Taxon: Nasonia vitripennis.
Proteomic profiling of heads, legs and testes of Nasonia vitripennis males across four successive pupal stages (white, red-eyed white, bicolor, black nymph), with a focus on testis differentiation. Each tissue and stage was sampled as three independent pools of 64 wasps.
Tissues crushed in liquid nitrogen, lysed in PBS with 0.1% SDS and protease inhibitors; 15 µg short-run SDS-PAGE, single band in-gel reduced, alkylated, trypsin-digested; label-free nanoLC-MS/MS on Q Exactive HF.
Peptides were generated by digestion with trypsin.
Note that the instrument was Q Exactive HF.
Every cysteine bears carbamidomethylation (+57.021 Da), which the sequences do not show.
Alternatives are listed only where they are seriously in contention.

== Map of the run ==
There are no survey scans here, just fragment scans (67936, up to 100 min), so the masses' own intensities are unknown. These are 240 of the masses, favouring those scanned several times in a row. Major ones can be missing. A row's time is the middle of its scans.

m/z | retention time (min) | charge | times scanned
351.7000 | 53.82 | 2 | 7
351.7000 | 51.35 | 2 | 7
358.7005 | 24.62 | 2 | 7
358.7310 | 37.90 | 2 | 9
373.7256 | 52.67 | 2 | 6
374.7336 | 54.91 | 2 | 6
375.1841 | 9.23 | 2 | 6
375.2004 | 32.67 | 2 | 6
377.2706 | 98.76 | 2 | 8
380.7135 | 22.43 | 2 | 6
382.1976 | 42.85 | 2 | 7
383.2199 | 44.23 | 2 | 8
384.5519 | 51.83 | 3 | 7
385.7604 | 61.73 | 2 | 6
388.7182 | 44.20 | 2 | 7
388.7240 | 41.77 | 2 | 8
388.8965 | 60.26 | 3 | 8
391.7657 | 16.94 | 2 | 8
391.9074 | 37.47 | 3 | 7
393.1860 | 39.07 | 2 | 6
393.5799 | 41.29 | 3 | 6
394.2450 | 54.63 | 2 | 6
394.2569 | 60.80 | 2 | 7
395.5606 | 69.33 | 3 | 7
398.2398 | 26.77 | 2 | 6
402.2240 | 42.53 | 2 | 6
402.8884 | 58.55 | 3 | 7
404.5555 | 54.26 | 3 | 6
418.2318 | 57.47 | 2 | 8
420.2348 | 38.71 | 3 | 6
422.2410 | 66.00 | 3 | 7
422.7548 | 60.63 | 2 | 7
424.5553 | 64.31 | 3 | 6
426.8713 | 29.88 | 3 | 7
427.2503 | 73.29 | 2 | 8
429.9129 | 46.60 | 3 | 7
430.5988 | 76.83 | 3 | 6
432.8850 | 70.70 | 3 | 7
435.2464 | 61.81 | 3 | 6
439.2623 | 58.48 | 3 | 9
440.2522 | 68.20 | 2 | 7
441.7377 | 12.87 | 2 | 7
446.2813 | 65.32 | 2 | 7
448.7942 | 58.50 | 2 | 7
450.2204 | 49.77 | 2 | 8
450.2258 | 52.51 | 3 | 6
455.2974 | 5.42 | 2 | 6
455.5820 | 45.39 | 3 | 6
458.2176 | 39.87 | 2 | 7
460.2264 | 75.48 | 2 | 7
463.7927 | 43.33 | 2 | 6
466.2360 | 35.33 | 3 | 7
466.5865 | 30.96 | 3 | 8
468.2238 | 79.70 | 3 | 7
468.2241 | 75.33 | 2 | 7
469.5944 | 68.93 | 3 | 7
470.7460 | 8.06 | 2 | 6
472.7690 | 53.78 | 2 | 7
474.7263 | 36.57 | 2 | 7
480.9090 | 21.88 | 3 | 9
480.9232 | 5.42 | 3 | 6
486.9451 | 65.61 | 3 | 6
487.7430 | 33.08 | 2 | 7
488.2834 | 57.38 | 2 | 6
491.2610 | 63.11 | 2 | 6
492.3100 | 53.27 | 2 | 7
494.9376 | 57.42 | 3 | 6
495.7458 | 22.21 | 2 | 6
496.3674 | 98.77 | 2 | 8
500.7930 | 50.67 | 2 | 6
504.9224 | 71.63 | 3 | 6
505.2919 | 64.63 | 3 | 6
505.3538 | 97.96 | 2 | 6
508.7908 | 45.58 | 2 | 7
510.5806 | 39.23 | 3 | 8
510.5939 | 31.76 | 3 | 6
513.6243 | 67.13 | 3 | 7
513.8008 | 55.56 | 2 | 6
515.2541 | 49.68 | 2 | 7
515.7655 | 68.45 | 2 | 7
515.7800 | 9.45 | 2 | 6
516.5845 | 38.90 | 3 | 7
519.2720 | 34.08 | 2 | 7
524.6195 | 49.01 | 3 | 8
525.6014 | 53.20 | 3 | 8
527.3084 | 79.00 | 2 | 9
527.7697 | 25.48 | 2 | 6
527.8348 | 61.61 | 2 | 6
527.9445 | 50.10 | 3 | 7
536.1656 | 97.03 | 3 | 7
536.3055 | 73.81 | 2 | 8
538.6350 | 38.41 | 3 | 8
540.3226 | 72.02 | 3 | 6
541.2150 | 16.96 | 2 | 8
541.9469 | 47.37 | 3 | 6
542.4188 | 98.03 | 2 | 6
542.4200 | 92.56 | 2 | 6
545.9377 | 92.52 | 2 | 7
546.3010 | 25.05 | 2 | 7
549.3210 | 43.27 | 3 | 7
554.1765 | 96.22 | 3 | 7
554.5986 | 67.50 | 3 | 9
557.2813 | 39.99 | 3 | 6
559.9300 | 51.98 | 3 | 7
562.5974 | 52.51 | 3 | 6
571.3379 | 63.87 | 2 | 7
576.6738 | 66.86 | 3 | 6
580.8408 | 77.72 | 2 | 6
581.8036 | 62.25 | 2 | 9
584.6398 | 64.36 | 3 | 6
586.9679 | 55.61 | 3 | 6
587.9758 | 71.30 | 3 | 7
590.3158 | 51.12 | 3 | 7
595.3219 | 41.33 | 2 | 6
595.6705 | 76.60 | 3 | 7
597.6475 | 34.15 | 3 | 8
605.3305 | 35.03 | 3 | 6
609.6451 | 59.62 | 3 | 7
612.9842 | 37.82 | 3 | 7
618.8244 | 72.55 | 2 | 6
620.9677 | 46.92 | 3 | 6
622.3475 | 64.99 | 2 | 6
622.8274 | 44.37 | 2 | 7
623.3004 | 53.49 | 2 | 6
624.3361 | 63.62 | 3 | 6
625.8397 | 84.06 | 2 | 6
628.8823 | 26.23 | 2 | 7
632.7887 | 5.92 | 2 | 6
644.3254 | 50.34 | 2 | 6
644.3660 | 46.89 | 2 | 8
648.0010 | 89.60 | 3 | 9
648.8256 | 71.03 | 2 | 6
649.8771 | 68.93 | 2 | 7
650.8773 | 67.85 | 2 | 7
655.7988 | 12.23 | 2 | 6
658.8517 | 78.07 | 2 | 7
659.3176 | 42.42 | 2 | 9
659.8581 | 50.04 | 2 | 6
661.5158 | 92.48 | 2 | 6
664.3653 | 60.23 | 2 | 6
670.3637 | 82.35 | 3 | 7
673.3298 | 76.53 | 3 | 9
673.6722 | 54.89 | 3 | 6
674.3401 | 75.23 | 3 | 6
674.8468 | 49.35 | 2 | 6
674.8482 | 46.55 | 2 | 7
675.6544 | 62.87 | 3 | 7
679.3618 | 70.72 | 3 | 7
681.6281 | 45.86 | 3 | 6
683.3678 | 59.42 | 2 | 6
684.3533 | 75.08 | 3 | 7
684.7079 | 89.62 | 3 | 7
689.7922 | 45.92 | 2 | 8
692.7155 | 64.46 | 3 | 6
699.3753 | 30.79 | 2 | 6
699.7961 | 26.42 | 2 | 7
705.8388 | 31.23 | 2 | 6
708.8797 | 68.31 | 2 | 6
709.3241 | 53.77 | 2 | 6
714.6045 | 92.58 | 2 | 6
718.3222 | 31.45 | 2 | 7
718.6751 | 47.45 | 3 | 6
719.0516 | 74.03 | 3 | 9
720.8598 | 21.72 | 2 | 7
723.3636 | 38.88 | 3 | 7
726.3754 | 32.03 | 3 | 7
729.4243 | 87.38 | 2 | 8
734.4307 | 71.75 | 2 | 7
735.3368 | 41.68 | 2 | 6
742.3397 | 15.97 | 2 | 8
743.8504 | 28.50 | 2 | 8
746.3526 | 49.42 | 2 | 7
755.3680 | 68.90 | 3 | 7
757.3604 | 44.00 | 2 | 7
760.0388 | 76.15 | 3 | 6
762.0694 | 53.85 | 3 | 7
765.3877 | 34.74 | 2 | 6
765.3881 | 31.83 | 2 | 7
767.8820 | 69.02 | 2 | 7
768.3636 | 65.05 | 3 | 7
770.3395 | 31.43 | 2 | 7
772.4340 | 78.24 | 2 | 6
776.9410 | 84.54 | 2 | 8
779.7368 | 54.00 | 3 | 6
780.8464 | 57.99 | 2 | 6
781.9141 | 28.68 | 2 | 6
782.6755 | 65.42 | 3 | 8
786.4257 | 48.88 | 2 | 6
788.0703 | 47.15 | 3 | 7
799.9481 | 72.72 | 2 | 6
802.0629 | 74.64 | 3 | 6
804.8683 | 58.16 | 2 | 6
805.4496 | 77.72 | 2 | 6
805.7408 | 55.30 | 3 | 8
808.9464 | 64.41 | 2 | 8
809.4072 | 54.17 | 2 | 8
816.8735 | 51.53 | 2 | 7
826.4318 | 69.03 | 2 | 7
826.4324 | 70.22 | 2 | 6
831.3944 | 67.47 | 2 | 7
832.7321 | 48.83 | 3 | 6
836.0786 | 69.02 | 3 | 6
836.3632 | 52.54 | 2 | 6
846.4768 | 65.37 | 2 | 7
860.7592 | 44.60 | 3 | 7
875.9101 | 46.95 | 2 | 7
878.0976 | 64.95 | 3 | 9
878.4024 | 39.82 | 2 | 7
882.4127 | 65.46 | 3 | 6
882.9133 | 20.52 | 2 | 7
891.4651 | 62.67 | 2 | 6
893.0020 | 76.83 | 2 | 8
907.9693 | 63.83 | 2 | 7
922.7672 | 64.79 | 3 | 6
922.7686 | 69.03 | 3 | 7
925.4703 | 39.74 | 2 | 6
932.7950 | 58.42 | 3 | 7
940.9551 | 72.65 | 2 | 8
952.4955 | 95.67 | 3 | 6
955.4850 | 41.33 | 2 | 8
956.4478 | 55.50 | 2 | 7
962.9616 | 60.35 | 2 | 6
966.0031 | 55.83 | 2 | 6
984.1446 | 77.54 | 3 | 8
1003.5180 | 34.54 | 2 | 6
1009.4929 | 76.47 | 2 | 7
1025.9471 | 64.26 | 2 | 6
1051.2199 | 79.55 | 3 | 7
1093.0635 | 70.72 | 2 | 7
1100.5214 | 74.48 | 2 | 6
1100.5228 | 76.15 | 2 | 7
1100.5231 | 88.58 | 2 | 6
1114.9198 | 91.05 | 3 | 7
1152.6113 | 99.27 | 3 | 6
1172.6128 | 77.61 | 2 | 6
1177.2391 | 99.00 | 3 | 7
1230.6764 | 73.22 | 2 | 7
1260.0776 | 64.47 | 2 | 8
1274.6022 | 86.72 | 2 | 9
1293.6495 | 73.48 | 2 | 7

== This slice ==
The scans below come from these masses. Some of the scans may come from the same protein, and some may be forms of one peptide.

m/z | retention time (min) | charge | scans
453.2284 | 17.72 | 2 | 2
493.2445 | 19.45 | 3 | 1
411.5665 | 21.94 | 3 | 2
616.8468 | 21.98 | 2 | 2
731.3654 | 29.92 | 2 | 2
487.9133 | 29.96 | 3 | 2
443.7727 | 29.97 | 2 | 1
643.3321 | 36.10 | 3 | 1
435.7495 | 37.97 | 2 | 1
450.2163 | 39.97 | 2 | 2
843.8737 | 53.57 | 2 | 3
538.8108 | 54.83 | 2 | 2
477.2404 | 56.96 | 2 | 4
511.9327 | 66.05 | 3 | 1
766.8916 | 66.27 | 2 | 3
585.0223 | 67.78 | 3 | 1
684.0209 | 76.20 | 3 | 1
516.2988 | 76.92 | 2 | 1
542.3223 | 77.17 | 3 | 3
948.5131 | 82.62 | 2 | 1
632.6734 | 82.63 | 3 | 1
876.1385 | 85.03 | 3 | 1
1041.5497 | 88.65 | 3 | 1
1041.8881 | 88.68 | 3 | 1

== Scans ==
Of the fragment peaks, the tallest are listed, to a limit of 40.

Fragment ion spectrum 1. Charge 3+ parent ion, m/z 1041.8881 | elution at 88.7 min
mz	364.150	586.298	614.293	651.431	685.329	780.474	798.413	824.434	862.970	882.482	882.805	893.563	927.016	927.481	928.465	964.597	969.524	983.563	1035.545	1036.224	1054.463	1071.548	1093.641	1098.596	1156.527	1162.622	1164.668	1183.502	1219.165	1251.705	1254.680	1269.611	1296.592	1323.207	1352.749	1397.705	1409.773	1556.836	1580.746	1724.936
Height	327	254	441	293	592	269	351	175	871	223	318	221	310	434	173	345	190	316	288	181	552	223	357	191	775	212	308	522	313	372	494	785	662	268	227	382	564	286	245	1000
Shortlist:
1) TDFLHALENDIKPAFGTSAEALEHLLIR as its M+2 isotope (99%)
From: Vesicle-fusing ATPase (A0A7M7QVM7)
Interpreted peaks: 1724.936 -> y16 | 862.970 -> y16^2 | 1269.611 -> b11 | 1156.527 -> b10 | 685.329 -> b6 | 1409.773 -> y13 | 1254.680 -> y23^2 | 614.293 -> b5 | 1397.705 -> b12 | 1251.705 -> y11 | 1093.641 -> y9 | 798.413 -> b7 | 964.597 -> y8 | 364.150 -> b3 | 983.563 -> y18^2 | 1219.165 -> y22^2 | 927.016 -> y17^2 | 1164.668 -> y10 | 651.431 -> y5 | 1035.545 -> precursor-NH3^3 | 1556.836 -> y14 | 780.474 -> y6 | 1323.207 -> y24^2 | 586.298 -> a5 | 1352.749 -> y12 | 893.563 -> y7 | 1162.622 -> y21^2

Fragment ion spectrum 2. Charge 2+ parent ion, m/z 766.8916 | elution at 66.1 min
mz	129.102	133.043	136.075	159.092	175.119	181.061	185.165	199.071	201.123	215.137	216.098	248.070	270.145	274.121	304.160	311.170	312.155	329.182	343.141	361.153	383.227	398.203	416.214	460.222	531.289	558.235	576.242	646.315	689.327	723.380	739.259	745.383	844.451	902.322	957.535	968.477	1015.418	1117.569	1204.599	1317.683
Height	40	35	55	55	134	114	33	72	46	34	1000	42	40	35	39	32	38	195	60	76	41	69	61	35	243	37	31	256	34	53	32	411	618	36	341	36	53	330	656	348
Shortlist:
1) SQLSCIVVDNIER (99%)
From: Vesicle-fusing ATPase (A0A7M7QVM7)
Interpreted peaks: 216.098 -> b2 | 1204.599 -> y10 | 844.451 -> y7 | 745.383 -> y6 | 1317.683 -> y11 | 957.535 -> y8 | 1117.569 -> y9 | 646.315 -> y5 | 531.289 -> y4 | 329.182 -> b3 | 175.119 -> y1 | 361.153 -> int(LSC) | 199.071 -> b2-NH3 | 398.203 -> b4-H2O | 416.214 -> b4 | 343.141 -> int(LSC-H2O) | 723.380 -> y12^2 | 201.123 -> int(LS) | 248.070 -> int(SC) | 304.160 -> y2 | 312.155 -> b3-NH3 | 558.235 -> b5-H2O | 274.121 -> int(CI) | 460.222 -> int(SCIV) | 133.043 -> imm. C(cam) | 689.327 -> b6 | 311.170 -> b3-H2O | 576.242 -> b5

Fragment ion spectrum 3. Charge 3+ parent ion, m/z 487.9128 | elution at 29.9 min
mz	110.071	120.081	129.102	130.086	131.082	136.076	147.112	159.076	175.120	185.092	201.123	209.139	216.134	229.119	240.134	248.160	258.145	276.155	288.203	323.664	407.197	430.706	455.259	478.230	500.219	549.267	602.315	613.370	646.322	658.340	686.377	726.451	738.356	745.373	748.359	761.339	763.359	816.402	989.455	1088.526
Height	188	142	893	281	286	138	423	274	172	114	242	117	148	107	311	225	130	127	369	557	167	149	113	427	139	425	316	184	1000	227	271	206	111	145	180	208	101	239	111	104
Shortlist:
1) ASSKVEVDPAAMEK (99%)
From: Vesicle-fusing ATPase (A0A7M7QVM7)
Interpreted peaks: 646.322 -> y6 | 129.102 -> y1-H2O | 323.664 -> y6^2 | 478.230 -> y4 | 549.267 -> y5 | 147.112 -> y1 | 602.315 -> b6 | 240.134 -> int(PAA) | 131.082 -> a2 | 130.086 -> y1-NH3 | 159.076 -> b2 | 201.123 -> int(VE-CO) | 816.402 -> b8 | 761.339 -> y7 | 407.197 -> y3 | 430.706 -> y8^2 | 216.134 -> int(SK) | 500.219 -> int(PAAME) | 258.145 -> y2-H2O | 276.155 -> y2 | 455.259 -> b5-H2O | 989.455 -> y9 | 229.119 -> int(VE) | 1088.526 -> y10

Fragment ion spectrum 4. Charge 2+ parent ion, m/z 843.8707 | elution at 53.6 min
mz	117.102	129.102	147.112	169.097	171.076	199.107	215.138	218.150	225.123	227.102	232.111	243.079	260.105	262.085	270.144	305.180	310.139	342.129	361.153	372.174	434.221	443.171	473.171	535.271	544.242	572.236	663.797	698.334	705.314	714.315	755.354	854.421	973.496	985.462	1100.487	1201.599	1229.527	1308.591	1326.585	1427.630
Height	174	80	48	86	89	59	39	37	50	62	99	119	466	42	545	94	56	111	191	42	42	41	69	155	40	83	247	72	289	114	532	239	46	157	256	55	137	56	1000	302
Shortlist:
1) VCTPEDMVGYTESAK (99%)
From: Vesicle-fusing ATPase (A0A7M7QVM7)
Interpreted peaks: 1326.585 -> y12 | 755.354 -> y7 | 260.105 -> b2 | 1427.630 -> y13 | 705.314 -> y13-H2O^2 | 1100.487 -> y10 | 663.797 -> y12^2 | 854.421 -> y8 | 361.153 -> b3 | 985.462 -> y9 | 535.271 -> y5 | 1229.527 -> y11 | 714.315 -> y13^2 | 342.129 -> int(PED) | 232.111 -> a2 | 305.180 -> y3 | 572.236 -> int(PEDMV) | 129.102 -> y1-H2O | 698.334 -> y6 | 473.171 -> int(PEDM) | 227.102 -> int(PE) | 199.107 -> int(TP) | 147.112 -> y1 | 262.085 -> int(CT) | 434.221 -> y4 | 218.150 -> y2

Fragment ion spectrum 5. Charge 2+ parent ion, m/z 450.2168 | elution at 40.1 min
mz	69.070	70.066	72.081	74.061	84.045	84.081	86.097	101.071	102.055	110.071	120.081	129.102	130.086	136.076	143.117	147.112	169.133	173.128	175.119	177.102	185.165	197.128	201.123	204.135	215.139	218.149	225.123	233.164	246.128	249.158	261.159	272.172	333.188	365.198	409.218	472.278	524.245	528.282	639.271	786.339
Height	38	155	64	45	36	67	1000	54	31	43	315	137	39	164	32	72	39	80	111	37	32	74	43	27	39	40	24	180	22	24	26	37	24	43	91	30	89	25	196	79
Shortlist:
1) IFDDAYR (99%)
From: Vesicle-fusing ATPase (A0A7M7QVM7)
Interpreted peaks: 86.097 -> imm. L/I | 120.081 -> imm. F | 639.271 -> y5 | 233.164 -> a2 | 136.076 -> imm. Y | 175.119 -> y1 | 409.218 -> y3 | 524.245 -> y4 | 786.339 -> y6 | 261.159 -> b2

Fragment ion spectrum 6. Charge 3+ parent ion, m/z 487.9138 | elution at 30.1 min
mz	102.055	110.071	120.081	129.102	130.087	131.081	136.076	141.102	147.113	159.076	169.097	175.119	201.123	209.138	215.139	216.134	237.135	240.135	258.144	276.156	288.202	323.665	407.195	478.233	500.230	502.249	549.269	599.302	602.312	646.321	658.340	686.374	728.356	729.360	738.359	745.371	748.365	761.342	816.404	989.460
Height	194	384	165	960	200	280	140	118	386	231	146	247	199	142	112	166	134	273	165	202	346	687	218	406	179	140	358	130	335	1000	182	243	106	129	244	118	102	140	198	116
The same precursor as scan 3 and at about the same time. Recurring here: that scan's y2, y3, y4, y5, y6, y6^2, y7 and y9.
Shortlist:
1) ASSKVEVDPAAMEK (99%)
From: Vesicle-fusing ATPase (A0A7M7QVM7)
Interpreted peaks: 646.321 -> y6 | 129.102 -> y1-H2O | 323.665 -> y6^2 | 478.233 -> y4 | 147.113 -> y1 | 549.269 -> y5 | 602.312 -> b6 | 131.081 -> a2 | 240.135 -> int(PAA) | 159.076 -> b2 | 407.195 -> y3 | 276.156 -> y2 | 130.087 -> y1-NH3 | 816.404 -> b8 | 102.055 -> imm. E | 216.134 -> int(SK) | 258.144 -> y2-H2O | 169.097 -> int(PA) | 761.342 -> y7 | 141.102 -> int(PA-CO) | 989.460 -> y9

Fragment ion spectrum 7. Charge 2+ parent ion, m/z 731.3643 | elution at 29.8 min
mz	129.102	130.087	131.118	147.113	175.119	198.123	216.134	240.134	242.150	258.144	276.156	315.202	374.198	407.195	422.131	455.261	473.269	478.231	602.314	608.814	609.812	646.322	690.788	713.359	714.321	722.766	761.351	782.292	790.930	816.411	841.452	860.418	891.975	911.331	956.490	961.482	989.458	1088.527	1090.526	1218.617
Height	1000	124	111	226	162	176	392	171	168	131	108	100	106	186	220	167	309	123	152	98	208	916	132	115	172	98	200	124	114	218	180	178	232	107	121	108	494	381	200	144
The same neutral mass as scan 3, at another charge and at about the same time. Recurring here: scan 3's y1, y2, y3, y4, y6, y7, y9 and y10.
Shortlist:
1) ASSKVEVDPAAMEK (99%)
From: Vesicle-fusing ATPase (A0A7M7QVM7)
Interpreted peaks: 129.102 -> y1-H2O | 646.322 -> y6 | 989.458 -> y9 | 216.134 -> int(SK) | 1088.527 -> y10 | 473.269 -> b5 | 147.113 -> y1 | 816.411 -> b8 | 761.351 -> y7 | 407.195 -> y3 | 860.418 -> y8 | 198.123 -> int(SK-H2O) | 240.134 -> int(PAA) | 455.261 -> b5-H2O | 602.314 -> b6 | 258.144 -> y2-H2O | 130.087 -> y1-NH3 | 478.231 -> y4 | 276.156 -> y2 | 315.202 -> int(SKV) | 608.814 -> y11^2

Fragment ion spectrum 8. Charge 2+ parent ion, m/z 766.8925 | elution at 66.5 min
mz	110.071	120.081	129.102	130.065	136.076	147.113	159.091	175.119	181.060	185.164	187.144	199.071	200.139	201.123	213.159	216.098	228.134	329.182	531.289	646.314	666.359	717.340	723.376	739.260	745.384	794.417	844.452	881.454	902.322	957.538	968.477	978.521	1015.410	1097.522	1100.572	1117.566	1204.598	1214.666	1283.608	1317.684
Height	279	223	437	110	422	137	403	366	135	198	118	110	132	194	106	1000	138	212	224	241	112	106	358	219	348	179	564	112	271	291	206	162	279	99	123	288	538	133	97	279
The same precursor as scan 2 and at about the same time. Shared peaks include that scan's y5, y6, y7, y8, y9, y10, y11 and y12^2.
Shortlist:
1) SQLSCIVVDNIER (99%)
From: Vesicle-fusing ATPase (A0A7M7QVM7)
Interpreted peaks: 216.098 -> b2 | 844.452 -> y7 | 1204.598 -> y10 | 175.119 -> y1 | 723.376 -> y12^2 | 745.384 -> y6 | 957.538 -> y8 | 1117.566 -> y9 | 1317.684 -> y11 | 646.314 -> y5 | 531.289 -> y4 | 329.182 -> b3 | 185.164 -> int(IV-CO) | 201.123 -> int(LS) | 228.134 -> int(NI) | 200.139 -> int(NI-CO) | 199.071 -> b2-NH3 | 213.159 -> int(IV)

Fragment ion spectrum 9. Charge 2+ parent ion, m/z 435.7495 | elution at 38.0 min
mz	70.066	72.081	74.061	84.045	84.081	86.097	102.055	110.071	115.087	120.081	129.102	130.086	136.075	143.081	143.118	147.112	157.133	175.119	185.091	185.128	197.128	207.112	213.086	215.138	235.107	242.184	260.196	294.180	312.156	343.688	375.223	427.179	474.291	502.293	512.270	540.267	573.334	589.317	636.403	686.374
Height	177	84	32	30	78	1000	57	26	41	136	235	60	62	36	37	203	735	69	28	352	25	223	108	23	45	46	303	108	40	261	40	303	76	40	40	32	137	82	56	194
Shortlist:
1) IAPDVDLK (99%)
From: Vesicle-fusing ATPase (A0A7M7QVM7)
Interpreted peaks: 86.097 -> imm. L/I | 157.133 -> a2 | 185.128 -> b2 | 260.196 -> y2 | 427.179 -> int(PDVD) | 343.688 -> y6^2 | 129.102 -> y1-H2O | 147.112 -> y1 | 686.374 -> y6 | 70.066 -> imm. P | 213.086 -> int(PD) | 72.081 -> imm. V | 589.317 -> y5 | 84.081 -> imm. K-NH3 | 474.291 -> y4 | 130.086 -> y1-NH3 | 242.184 -> y2-H2O | 375.223 -> y3 | 312.156 -> int(PDV) | 540.267 -> int(PDVDL) | 185.091 -> int(PD-CO)

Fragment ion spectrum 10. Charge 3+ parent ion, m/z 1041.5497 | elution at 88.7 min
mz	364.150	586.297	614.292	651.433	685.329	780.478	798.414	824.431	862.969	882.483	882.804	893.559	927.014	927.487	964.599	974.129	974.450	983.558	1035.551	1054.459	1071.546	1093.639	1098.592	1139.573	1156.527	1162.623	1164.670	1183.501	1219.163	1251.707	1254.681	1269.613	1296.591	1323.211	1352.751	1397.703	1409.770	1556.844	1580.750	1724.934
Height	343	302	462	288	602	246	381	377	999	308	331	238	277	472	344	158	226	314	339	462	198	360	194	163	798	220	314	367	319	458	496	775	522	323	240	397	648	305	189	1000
Shortlist:
1) TDFLHALENDIKPAFGTSAEALEHLLIR as its M+1 isotope (99%)
From: Vesicle-fusing ATPase (A0A7M7QVM7)
Interpreted peaks: 1724.934 -> y16 | 862.969 -> y16^2 | 1156.527 -> b10 | 1269.613 -> b11 | 1409.770 -> y13 | 685.329 -> b6 | 1254.681 -> y23^2 | 614.292 -> b5 | 1251.707 -> y11 | 1397.703 -> b12 | 798.414 -> b7 | 1093.639 -> y9 | 964.599 -> y8 | 364.150 -> b3 | 1035.551 -> precursor-NH3^3 | 1323.211 -> y24^2 | 1219.163 -> y22^2 | 983.558 -> y18^2 | 1164.670 -> y10 | 1556.844 -> y14 | 586.297 -> a5 | 651.433 -> y5 | 927.014 -> y17^2 | 780.478 -> y6 | 1352.751 -> y12 | 893.559 -> y7 | 1162.623 -> y21^2

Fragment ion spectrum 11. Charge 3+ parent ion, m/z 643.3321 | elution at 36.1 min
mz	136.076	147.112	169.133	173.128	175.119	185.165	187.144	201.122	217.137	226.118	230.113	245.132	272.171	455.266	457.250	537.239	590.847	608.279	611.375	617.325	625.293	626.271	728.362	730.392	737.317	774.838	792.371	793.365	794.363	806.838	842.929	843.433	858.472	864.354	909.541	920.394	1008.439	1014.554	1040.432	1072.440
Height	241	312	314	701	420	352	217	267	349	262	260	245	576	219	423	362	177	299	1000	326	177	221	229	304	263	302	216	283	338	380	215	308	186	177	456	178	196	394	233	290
Shortlist:
1) KDPQSFCGVPNKLPNAR (90%)
From: Sushi, von Willebrand factor type A, EGF and pentraxin domain-containing protein 1 (100117599, A0A7M7GC93)
Interpreted peaks: 457.250 -> y4 | 175.119 -> y1 | 843.433 -> y15^2 isotope | 226.118 -> b2-H2O | 455.266 -> y8^2 | 842.929 -> y15^2 | 920.394 -> b8

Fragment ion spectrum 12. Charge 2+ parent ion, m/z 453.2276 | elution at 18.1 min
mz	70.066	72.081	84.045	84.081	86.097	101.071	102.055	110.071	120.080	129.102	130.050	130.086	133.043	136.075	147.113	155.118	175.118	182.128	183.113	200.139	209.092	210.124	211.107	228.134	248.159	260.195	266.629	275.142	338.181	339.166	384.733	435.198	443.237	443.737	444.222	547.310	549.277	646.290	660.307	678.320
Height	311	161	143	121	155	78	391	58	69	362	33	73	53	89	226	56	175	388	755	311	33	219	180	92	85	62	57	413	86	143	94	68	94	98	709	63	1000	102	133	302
Shortlist:
1) QVEPNYR (55%)
From: Vesicle-fusing ATPase (A0A7M7QVM7), if the peptide is right
Interpreted peaks: 549.277 -> y4 | 444.222 -> precursor-H2O^2 | 275.142 -> y4^2 | 102.055 -> imm. E | 200.139 -> a2 | 70.066 -> imm. P | 678.320 -> y5 | 210.124 -> b2-H2O | 211.107 -> b2-NH3 | 175.118 -> y1 | 72.081 -> imm. V | 84.045 -> imm. E-H2O | 339.166 -> b3-H2O | 660.307 -> y5-H2O | 228.134 -> b2 | 136.075 -> imm. Y | 338.181 -> y2 | 101.071 -> a1 | 435.198 -> y3-NH3 | 266.629 -> y4-NH3^2

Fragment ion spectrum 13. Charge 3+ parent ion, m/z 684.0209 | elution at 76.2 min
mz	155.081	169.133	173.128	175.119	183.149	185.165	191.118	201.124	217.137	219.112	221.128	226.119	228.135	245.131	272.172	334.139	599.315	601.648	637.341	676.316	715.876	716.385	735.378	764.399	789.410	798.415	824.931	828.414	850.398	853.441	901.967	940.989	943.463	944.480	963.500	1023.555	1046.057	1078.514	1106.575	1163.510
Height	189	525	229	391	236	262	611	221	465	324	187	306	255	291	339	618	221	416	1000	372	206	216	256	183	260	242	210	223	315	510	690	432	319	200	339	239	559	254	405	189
Shortlist:
1) YPLPQCLAPCIVPHIDR as its M+1 isotope (60%)
From: Sushi, von Willebrand factor type A, EGF and pentraxin domain-containing protein 1 (100117599, A0A7M7GC93), if the peptide is right
Interpreted peaks: 637.341 -> y5 | 1106.575 -> y9 | 175.119 -> y1 | 943.463 -> b8 | 599.315 -> b5

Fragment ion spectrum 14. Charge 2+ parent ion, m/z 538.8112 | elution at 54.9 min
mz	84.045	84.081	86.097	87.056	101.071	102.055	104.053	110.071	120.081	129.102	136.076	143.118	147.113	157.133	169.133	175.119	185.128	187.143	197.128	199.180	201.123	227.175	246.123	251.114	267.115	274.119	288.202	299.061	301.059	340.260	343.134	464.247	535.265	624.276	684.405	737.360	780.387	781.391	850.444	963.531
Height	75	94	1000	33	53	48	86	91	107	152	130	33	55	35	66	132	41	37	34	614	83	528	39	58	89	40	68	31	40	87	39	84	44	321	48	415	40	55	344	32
Shortlist:
1) LLILCTTSR (99%)
From: Vesicle-fusing ATPase (A0A7M7QVM7)
Interpreted peaks: 86.097 -> imm. L/I | 199.180 -> a2 | 227.175 -> b2 | 737.360 -> y6 | 850.444 -> y7 | 624.276 -> y5 | 175.119 -> y1 | 340.260 -> b3 | 464.247 -> y4 | 274.119 -> int(LC) | 963.531 -> y8

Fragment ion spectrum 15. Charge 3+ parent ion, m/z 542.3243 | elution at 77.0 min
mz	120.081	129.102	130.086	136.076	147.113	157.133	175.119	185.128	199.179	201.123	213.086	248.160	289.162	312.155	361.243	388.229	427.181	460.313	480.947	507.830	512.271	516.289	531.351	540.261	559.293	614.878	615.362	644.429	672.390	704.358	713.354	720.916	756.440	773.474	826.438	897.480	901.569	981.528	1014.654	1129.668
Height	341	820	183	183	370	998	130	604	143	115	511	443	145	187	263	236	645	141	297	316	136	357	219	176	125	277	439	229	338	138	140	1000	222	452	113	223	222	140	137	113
Compared with scan 9, this peptide measures about 754.47 Da heavier. The peaks in common include that scan's b2 and y1. Shifted by that mass, divided by the ion's charge: that scan's y2 to 1014.654 (y9 here), y6^2 to 720.916 (y13^2 here).
Shortlist:
1) IAPDVDLKELAVLTK (99%)
From: Vesicle-fusing ATPase (A0A7M7QVM7)
Interpreted peaks: 720.916 -> y13^2 | 157.133 -> a2 | 129.102 -> y1-H2O | 427.181 -> int(PDVD) | 185.128 -> b2 | 213.086 -> int(PD) | 773.474 -> y7 | 248.160 -> y2 | 147.113 -> y1 | 672.390 -> y12^2 | 507.830 -> y9^2 | 480.947 -> y13^3 | 614.878 -> y11^2 | 361.243 -> y3 | 644.429 -> y6 | 756.440 -> y14^2 | 901.569 -> y8 | 531.351 -> y5 | 312.155 -> int(PDV) | 130.086 -> y1-NH3 | 460.313 -> y4 | 981.528 -> b9 | 1014.654 -> y9

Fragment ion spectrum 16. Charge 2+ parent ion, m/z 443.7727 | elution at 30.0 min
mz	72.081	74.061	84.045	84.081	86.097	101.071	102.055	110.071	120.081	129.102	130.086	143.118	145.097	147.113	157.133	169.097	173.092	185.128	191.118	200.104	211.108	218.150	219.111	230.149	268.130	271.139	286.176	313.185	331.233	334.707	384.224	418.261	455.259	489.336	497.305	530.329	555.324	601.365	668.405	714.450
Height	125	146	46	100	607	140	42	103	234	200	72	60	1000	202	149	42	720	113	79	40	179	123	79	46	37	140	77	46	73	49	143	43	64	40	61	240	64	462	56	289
Shortlist:
1) TALAAQIAK (98%)
From: Vesicle-fusing ATPase (A0A7M7QVM7)
Interpreted peaks: 145.097 -> a2 | 173.092 -> b2 | 86.097 -> imm. L/I | 601.365 -> y6 | 714.450 -> y7 | 530.329 -> y5 | 147.113 -> y1 | 129.102 -> y1-H2O | 157.133 -> int(AL-CO) | 74.061 -> a1 | 384.224 -> int(LAAQ) | 101.071 -> imm. Q | 271.139 -> int(AAQ) | 218.150 -> y2 | 185.128 -> int(AL) | 84.081 -> imm. K-NH3 | 286.176 -> b3 | 331.233 -> y3 | 130.086 -> y1-NH3 | 313.185 -> int(AQI) | 84.045 -> imm. Q-NH3 | 230.149 -> y4^2 | 200.104 -> int(AQ)

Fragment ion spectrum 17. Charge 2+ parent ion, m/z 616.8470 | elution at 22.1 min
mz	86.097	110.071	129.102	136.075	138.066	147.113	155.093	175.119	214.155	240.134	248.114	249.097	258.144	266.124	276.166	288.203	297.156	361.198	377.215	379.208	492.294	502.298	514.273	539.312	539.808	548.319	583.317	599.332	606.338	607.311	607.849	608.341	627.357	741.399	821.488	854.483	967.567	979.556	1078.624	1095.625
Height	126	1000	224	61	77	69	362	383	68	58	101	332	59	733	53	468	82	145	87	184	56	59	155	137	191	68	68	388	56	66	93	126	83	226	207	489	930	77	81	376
Shortlist:
1) HQILNIHTTR (99%)
From: Vesicle-fusing ATPase (A0A7M7QVM7)
Interpreted peaks: 110.071 -> imm. H | 967.567 -> y8 | 266.124 -> b2 | 854.483 -> y7 | 175.119 -> y1 | 1095.625 -> y9 | 249.097 -> b2-NH3 | 741.399 -> y6 | 539.808 -> y9-NH3^2 | 379.208 -> b3 | 514.273 -> y4 | 361.198 -> b3-H2O | 539.312 -> y9-H2O^2 | 86.097 -> imm. L/I | 248.114 -> b2-H2O | 377.215 -> y3 | 627.357 -> y5 | 548.319 -> y9^2 | 606.338 -> b5 | 492.294 -> b4 | 276.166 -> y2

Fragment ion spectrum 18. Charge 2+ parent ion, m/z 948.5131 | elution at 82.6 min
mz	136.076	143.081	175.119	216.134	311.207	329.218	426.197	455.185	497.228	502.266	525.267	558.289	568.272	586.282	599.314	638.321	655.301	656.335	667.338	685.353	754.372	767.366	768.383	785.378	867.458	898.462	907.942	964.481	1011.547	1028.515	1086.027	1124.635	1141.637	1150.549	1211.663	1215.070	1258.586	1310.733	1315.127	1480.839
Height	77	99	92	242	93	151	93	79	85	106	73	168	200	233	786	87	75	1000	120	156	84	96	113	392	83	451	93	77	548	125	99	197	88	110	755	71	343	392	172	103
Shortlist:
1) AAEGSGLVSILLEGPPNSGK (90%)
From: Vesicle-fusing ATPase (A0A7M7QVM7)
Interpreted peaks: 656.335 -> y7 | 599.314 -> y6 | 1211.663 -> y12 | 1011.547 -> y10 | 898.462 -> y9 | 785.378 -> y8 | 1310.733 -> y13 | 586.282 -> b7 | 568.272 -> b7-H2O | 1124.635 -> y11 | 558.289 -> a7 | 685.353 -> b8 | 667.338 -> b8-H2O | 502.266 -> y5 | 1480.839 -> y15 | 143.081 -> b2 | 767.366 -> y8-H2O | 638.321 -> y7-H2O | 754.372 -> b9-H2O | 867.458 -> b10-H2O | 455.185 -> b6-H2O

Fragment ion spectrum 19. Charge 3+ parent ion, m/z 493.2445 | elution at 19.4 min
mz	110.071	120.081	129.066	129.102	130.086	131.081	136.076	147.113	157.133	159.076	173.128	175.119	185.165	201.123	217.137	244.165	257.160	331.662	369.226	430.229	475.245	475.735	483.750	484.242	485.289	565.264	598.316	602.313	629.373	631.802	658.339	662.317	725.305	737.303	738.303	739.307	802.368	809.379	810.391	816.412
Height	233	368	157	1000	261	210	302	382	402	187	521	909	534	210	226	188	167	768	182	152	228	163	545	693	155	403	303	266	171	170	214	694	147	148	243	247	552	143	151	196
Relative to scan 6, this peptide measures about 15.99 Da heavier. The peaks in common include scan 6's b2, b6, b8 and y1. Shifted by that mass, divided by the ion's charge: scan 6's y5 to 565.264, y6 to 662.317, y6^2 to 331.662.
Shortlist:
1) ASSKVEVDPAAM[+15.9949]EK (90%)
From: Vesicle-fusing ATPase (A0A7M7QVM7)
Interpreted peaks: 129.102 -> y1-H2O | 331.662 -> y6^2 | 662.317 -> y6 | 484.242 -> b10-NH3^2 | 483.750 -> b10-H2O^2 | 565.264 -> y5 | 147.113 -> y1 | 598.316 -> y6-CH4SO | 602.313 -> b6 | 130.086 -> y1-NH3 | 131.081 -> a2 | 816.412 -> b8 | 159.076 -> b2 | 430.229 -> y4-CH4SO

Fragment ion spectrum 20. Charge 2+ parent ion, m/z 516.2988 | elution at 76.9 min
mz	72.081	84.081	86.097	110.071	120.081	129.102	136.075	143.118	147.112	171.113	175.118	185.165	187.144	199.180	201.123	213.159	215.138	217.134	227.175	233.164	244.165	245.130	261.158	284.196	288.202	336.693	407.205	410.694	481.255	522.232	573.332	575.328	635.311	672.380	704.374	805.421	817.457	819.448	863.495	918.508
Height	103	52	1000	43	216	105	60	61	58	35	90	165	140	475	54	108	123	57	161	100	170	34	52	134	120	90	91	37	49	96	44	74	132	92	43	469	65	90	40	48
Shortlist:
1) LLGLIDMTR (99%)
From: Vesicle-fusing ATPase (A0A7M7QVM7)
Interpreted peaks: 86.097 -> imm. L/I | 199.180 -> a2 | 805.421 -> y7 | 227.175 -> b2 | 284.196 -> b3 | 635.311 -> y5 | 522.232 -> y4 | 407.205 -> y3 | 175.118 -> y1 | 143.118 -> int(LG-CO) | 918.508 -> y8 | 171.113 -> int(LG)

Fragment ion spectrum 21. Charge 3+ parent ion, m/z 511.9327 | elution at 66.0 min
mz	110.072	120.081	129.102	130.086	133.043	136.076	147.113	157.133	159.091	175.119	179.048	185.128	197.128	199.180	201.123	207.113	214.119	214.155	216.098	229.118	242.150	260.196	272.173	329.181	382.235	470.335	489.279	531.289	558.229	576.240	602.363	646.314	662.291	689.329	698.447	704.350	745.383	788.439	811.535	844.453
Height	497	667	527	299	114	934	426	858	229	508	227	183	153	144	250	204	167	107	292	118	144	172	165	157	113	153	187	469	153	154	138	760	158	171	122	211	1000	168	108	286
Shortlist:
1) SQLSCIVVDNIER as its M+1 isotope (99%)
From: Vesicle-fusing ATPase (A0A7M7QVM7)
Interpreted peaks: 745.383 -> y6 | 646.314 -> y5 | 175.119 -> y1 | 531.289 -> y4 | 216.098 -> b2 | 844.453 -> y7 | 689.329 -> b6 | 329.181 -> b3 | 576.240 -> b5 | 558.229 -> b5-H2O | 133.043 -> imm. C(cam)

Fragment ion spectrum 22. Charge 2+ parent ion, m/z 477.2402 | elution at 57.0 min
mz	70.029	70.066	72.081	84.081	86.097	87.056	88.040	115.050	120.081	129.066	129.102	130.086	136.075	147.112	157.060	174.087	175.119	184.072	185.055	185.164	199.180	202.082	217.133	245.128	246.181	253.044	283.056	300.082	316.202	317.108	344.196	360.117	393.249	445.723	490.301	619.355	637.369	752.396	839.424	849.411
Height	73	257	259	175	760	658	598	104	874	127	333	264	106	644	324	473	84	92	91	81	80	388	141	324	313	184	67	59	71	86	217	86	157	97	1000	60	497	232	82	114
Shortlist:
1) NSDFPFVK (99%)
From: Vesicle-fusing ATPase (A0A7M7QVM7)
Interpreted peaks: 490.301 -> y4 | 120.081 -> imm. F | 87.056 -> a1 | 147.112 -> y1 | 88.040 -> imm. D | 637.369 -> y5 | 174.087 -> a2 | 202.082 -> b2 | 129.102 -> y1-H2O | 245.128 -> int(FP) | 246.181 -> y2 | 130.086 -> y1-NH3 | 72.081 -> imm. V | 70.066 -> imm. P | 752.396 -> y6 | 344.196 -> int(PFV) | 84.081 -> imm. K-NH3 | 393.249 -> y3 | 217.133 -> int(FP-CO) | 184.072 -> b2-H2O | 185.055 -> b2-NH3 | 317.108 -> b3 | 839.424 -> y7 | 300.082 -> b3-NH3

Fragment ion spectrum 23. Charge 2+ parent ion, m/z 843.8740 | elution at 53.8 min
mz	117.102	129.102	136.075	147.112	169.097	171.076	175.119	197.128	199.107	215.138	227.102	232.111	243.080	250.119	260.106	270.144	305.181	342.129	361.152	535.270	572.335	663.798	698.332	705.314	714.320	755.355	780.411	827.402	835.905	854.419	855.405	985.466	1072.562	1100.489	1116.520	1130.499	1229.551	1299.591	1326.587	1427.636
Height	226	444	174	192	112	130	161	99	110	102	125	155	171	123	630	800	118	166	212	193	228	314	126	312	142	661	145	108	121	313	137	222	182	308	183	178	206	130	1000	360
Same precursor as scan 4 and at about the same time. Recurring here: that scan's y7, y8, y9, y10, y12, y12^2, y13 and y13^2.
Shortlist:
1) VCTPEDMVGYTESAK (99%)
From: Vesicle-fusing ATPase (A0A7M7QVM7)
Interpreted peaks: 1326.587 -> y12 | 755.355 -> y7 | 260.106 -> b2 | 129.102 -> y1-H2O | 1427.636 -> y13 | 663.798 -> y12^2 | 854.419 -> y8 | 705.314 -> y13-H2O^2 | 1100.489 -> y10 | 985.466 -> y9 | 361.152 -> b3 | 535.270 -> y5 | 147.112 -> y1 | 136.075 -> imm. Y | 342.129 -> int(PED) | 232.111 -> a2 | 714.320 -> y13^2 | 698.332 -> y6 | 227.102 -> int(PE) | 305.181 -> y3 | 199.107 -> int(TP)

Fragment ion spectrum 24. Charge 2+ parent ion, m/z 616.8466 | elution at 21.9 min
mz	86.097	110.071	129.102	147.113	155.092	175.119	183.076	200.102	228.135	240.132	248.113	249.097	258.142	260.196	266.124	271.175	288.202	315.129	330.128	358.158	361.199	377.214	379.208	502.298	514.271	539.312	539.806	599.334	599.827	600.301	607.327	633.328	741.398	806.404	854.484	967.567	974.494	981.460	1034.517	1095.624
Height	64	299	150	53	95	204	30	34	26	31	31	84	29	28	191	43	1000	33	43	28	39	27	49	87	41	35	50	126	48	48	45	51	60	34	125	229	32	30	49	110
Same precursor as scan 17 and at about the same time. Recurring here: scan 17's b3, y1, y3, y4, y6, y7, y8 and y9.
Shortlist:
1) HQILNIHTTR (99%)
From: Vesicle-fusing ATPase (A0A7M7QVM7)
Interpreted peaks: 110.071 -> imm. H | 967.567 -> y8 | 175.119 -> y1 | 266.124 -> b2 | 854.484 -> y7 | 1095.624 -> y9 | 249.097 -> b2-NH3 | 86.097 -> imm. L/I | 741.398 -> y6 | 539.806 -> y9-NH3^2 | 379.208 -> b3 | 514.271 -> y4 | 361.199 -> b3-H2O | 539.312 -> y9-H2O^2 | 248.113 -> b2-H2O | 377.214 -> y3 | 228.135 -> int(LN)

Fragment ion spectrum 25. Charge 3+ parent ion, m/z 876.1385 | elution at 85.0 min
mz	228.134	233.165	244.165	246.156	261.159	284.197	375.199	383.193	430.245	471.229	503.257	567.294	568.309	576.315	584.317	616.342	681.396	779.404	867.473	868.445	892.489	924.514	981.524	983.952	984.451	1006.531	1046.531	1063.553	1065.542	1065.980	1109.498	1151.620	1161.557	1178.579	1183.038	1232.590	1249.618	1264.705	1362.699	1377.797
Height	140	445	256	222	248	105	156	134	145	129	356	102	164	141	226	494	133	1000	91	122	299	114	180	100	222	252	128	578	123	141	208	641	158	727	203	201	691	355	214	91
Shortlist:
1) GIINWGKPVADILADGNLYIQEAR (99%)
From: Vesicle-fusing ATPase (A0A7M7QVM7)
Interpreted peaks: 779.404 -> y6 | 1178.579 -> y10 | 1249.618 -> y11 | 1151.620 -> b11 | 1063.553 -> y9 | 616.342 -> y5 | 503.257 -> y4 | 1264.705 -> b12 | 892.489 -> y7 | 1006.531 -> y8 | 584.317 -> b5 | 246.156 -> y2 | 1362.699 -> y12 | 1232.590 -> y11-NH3 | 1161.557 -> y10-NH3 | 375.199 -> y3 | 576.315 -> b11^2 | 228.134 -> int(IN) | 383.193 -> int(PVAD) | 1046.531 -> y9-NH3 | 284.197 -> b3 | 567.294 -> b5-NH3 | 1377.797 -> b13

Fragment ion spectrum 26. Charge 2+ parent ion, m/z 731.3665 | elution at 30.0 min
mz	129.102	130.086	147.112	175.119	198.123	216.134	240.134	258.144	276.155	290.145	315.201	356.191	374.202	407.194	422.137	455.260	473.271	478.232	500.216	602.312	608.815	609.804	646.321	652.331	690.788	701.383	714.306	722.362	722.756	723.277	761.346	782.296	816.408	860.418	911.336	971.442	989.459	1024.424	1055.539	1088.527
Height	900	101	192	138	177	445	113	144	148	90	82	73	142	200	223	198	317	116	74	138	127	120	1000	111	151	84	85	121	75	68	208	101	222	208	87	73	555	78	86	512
The same neutral mass as scan 6, in a different charge state and at about the same time. The peaks in common include that scan's b8, y1, y2, y3, y4, y6, y7 and y9.
Shortlist:
1) ASSKVEVDPAAMEK (99%)
From: Vesicle-fusing ATPase (A0A7M7QVM7)
Interpreted peaks: 646.321 -> y6 | 129.102 -> y1-H2O | 989.459 -> y9 | 1088.527 -> y10 | 216.134 -> int(SK) | 473.271 -> b5 | 816.408 -> b8 | 860.418 -> y8 | 761.346 -> y7 | 407.194 -> y3 | 455.260 -> b5-H2O | 147.112 -> y1 | 198.123 -> int(SK-H2O) | 276.155 -> y2 | 258.144 -> y2-H2O | 374.202 -> b4 | 602.312 -> b6 | 608.815 -> y11^2 | 722.362 -> precursor-H2O^2 | 478.232 -> y4 | 240.134 -> int(PAA) | 652.331 -> y12^2 | 130.086 -> y1-NH3 | 1055.539 -> b11 | 701.383 -> b7 | 315.201 -> int(SKV) | 500.216 -> int(PAAME) | 971.442 -> y9-H2O | 356.191 -> b4-H2O

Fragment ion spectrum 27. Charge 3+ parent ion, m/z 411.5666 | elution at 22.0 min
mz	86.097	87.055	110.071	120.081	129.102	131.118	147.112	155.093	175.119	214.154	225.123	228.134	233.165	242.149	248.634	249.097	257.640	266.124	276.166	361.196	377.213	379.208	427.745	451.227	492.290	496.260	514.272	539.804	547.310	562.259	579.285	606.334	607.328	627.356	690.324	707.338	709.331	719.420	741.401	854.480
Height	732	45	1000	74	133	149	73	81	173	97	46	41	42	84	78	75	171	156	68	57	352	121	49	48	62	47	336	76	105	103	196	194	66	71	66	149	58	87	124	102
The same neutral mass as scan 24, in a different charge state and at about the same time. The peaks in common include scan 24's b2, b3, y1, y3, y4, y6 and y7.
Shortlist:
1) HQILNIHTTR (99%)
From: Vesicle-fusing ATPase (A0A7M7QVM7)
Interpreted peaks: 110.071 -> imm. H | 86.097 -> imm. L/I | 377.213 -> y3 | 514.272 -> y4 | 606.334 -> b5 | 175.119 -> y1 | 257.640 -> y4^2 | 266.124 -> b2 | 741.401 -> y6 | 379.208 -> b3 | 854.480 -> y7 | 214.154 -> int(QI-CO) | 719.420 -> b6 | 242.149 -> int(QI) | 248.634 -> y4-H2O^2 | 539.804 -> y9-NH3^2 | 249.097 -> b2-NH3 | 627.356 -> y5 | 276.166 -> y2 | 492.290 -> b4 | 361.196 -> b3-H2O | 427.745 -> y7^2 | 496.260 -> y4-H2O | 87.055 -> imm. N | 228.134 -> int(LN)

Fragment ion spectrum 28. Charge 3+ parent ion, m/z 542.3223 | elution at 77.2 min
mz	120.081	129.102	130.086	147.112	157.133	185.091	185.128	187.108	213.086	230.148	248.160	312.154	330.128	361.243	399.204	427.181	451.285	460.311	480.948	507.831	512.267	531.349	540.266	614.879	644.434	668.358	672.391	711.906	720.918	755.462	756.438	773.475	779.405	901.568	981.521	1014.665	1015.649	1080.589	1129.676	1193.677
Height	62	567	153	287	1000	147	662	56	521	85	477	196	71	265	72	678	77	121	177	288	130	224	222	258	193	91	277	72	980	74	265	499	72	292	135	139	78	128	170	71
The same precursor as scan 15 and at about the same time. The peaks in common include scan 15's y7, y8, y9^2, y11^2, y12^2, y13^2, y13^3 and y14^2.
Shortlist:
1) IAPDVDLKELAVLTK (99%)
From: Vesicle-fusing ATPase (A0A7M7QVM7)
Interpreted peaks: 157.133 -> a2 | 720.918 -> y13^2 | 427.181 -> int(PDVD) | 185.128 -> b2 | 129.102 -> y1-H2O | 213.086 -> int(PD) | 773.475 -> y7 | 248.160 -> y2 | 901.568 -> y8 | 507.831 -> y9^2 | 147.112 -> y1 | 672.391 -> y12^2 | 361.243 -> y3 | 756.438 -> y14^2 | 614.879 -> y11^2 | 531.349 -> y5 | 540.266 -> int(PDVDL) | 312.154 -> int(PDV) | 644.434 -> y6 | 480.948 -> y13^3 | 1129.676 -> y10 | 130.086 -> y1-NH3 | 185.091 -> int(PD-CO) | 981.521 -> b9 | 460.311 -> y4 | 668.358 -> int(PDVDLK) | 230.148 -> y2-H2O | 451.285 -> y8^2 | 755.462 -> y7-H2O | 711.906 -> y13-H2O^2 | 330.128 -> int(DVD)

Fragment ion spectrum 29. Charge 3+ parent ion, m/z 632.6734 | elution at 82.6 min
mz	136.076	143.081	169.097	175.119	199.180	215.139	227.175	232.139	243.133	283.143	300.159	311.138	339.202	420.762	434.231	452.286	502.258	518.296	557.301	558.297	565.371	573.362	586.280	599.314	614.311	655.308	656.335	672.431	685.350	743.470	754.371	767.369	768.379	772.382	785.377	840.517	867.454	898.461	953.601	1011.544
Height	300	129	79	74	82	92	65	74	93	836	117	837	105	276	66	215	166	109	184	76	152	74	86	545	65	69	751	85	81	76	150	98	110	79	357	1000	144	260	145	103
Same neutral mass as scan 18, in a different charge state and at about the same time. Recurring here: that scan's b7, b8, y5, y6, y7, y8, y9 and y10.
Shortlist:
1) AAEGSGLVSILLEGPPNSGK (99%)
From: Vesicle-fusing ATPase (A0A7M7QVM7)
Interpreted peaks: 311.138 -> b4-H2O | 656.335 -> y7 | 599.314 -> y6 | 785.377 -> y8 | 898.461 -> y9 | 502.258 -> y5 | 754.371 -> b9-H2O | 867.454 -> b10-H2O | 143.081 -> b2 | 300.159 -> y6^2 | 1011.544 -> y10 | 767.369 -> y8-H2O | 243.133 -> int(LE) | 215.139 -> int(LE-CO) | 586.280 -> b7 | 199.180 -> int(IL-CO) | 685.350 -> b8 | 772.382 -> b9 | 227.175 -> int(IL)

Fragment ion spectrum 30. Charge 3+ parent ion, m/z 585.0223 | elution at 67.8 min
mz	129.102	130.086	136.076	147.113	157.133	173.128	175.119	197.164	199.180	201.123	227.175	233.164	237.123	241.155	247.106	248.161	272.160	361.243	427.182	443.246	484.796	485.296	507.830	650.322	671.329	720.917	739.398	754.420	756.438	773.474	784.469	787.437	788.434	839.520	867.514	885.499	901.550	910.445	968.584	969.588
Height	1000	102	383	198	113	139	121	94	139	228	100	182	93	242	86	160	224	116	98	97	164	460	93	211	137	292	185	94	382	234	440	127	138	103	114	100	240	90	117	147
Compared with scan 15, this peptide measures about 128.09 Da heavier. Shared peaks include scan 15's y1, y2, y3, y7, y9^2, y13^2 and y14^2.
Shortlist:
1) KIAPDVDLKELAVLTK (90%)
From: Vesicle-fusing ATPase (A0A7M7QVM7)
Interpreted peaks: 129.102 -> y1-H2O | 756.438 -> y14^2 | 720.917 -> y13^2 | 773.474 -> y7 | 147.113 -> y1 | 739.398 -> b7 | 248.161 -> y2 | 361.243 -> y3 | 130.086 -> y1-NH3 | 427.182 -> int(PDVD) | 507.830 -> y9^2

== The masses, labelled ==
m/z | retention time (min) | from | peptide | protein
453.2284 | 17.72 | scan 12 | QVEPNYR (uncertain) | Vesicle-fusing ATPase (A0A7M7QVM7), if the peptide is right
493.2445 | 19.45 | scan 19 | ASSKVEVDPAAM[+15.9949]EK | Vesicle-fusing ATPase (A0A7M7QVM7)
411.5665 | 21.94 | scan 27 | HQILNIHTTR | Vesicle-fusing ATPase (A0A7M7QVM7)
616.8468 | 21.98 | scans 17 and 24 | HQILNIHTTR | Vesicle-fusing ATPase (A0A7M7QVM7)
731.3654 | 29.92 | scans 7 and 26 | ASSKVEVDPAAMEK | Vesicle-fusing ATPase (A0A7M7QVM7)
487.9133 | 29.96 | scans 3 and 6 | ASSKVEVDPAAMEK | Vesicle-fusing ATPase (A0A7M7QVM7)
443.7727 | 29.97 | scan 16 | TALAAQIAK | Vesicle-fusing ATPase (A0A7M7QVM7)
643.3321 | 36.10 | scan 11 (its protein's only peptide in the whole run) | KDPQSFCGVPNKLPNAR | Sushi, von Willebrand factor type A, EGF and pentraxin domain-containing protein 1 (A0A7M7GC93) (rests on one peptide)
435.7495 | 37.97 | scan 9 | IAPDVDLK | Vesicle-fusing ATPase (A0A7M7QVM7)
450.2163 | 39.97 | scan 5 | IFDDAYR | Vesicle-fusing ATPase (A0A7M7QVM7)
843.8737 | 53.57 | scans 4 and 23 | VCTPEDMVGYTESAK | Vesicle-fusing ATPase (A0A7M7QVM7)
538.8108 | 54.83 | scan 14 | LLILCTTSR | Vesicle-fusing ATPase (A0A7M7QVM7)
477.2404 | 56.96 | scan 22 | NSDFPFVK | Vesicle-fusing ATPase (A0A7M7QVM7)
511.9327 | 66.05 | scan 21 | SQLSCIVVDNIER as its M+1 isotope | Vesicle-fusing ATPase (A0A7M7QVM7)
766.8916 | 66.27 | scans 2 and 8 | SQLSCIVVDNIER | Vesicle-fusing ATPase (A0A7M7QVM7)
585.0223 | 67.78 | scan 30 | KIAPDVDLKELAVLTK | Vesicle-fusing ATPase (A0A7M7QVM7)
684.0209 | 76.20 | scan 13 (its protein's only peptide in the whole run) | YPLPQCLAPCIVPHIDR as its M+1 isotope (uncertain) | Sushi, von Willebrand factor type A, EGF and pentraxin domain-containing protein 1 (A0A7M7GC93), if the peptide is right (rests on one peptide)
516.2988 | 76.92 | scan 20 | LLGLIDMTR | Vesicle-fusing ATPase (A0A7M7QVM7)
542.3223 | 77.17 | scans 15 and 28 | IAPDVDLKELAVLTK | Vesicle-fusing ATPase (A0A7M7QVM7)
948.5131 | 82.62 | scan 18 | AAEGSGLVSILLEGPPNSGK | Vesicle-fusing ATPase (A0A7M7QVM7)
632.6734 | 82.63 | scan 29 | AAEGSGLVSILLEGPPNSGK | Vesicle-fusing ATPase (A0A7M7QVM7)
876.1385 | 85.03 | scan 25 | GIINWGKPVADILADGNLYIQEAR | Vesicle-fusing ATPase (A0A7M7QVM7)
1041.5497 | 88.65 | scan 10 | TDFLHALENDIKPAFGTSAEALEHLLIR as its M+1 isotope | Vesicle-fusing ATPase (A0A7M7QVM7)
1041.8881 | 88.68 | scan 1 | TDFLHALENDIKPAFGTSAEALEHLLIR as its M+2 isotope | Vesicle-fusing ATPase (A0A7M7QVM7)

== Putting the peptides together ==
- Scans 1, 2, 3, 4, 5, 6, 7, 8, 9, 10, 14, 15, 16, 17, 18, 19, 20, 21, 22, 23, 24, 25, 26, 27, 28, 29 and 30: 15 peptides of Vesicle-fusing ATPase (A0A7M7QVM7). These scans cover residues 408-417, 423-438, 463-476, 482-585, 592-611, 644-652 and 714-722 of its 744 residues. Scan 12 may belong here too.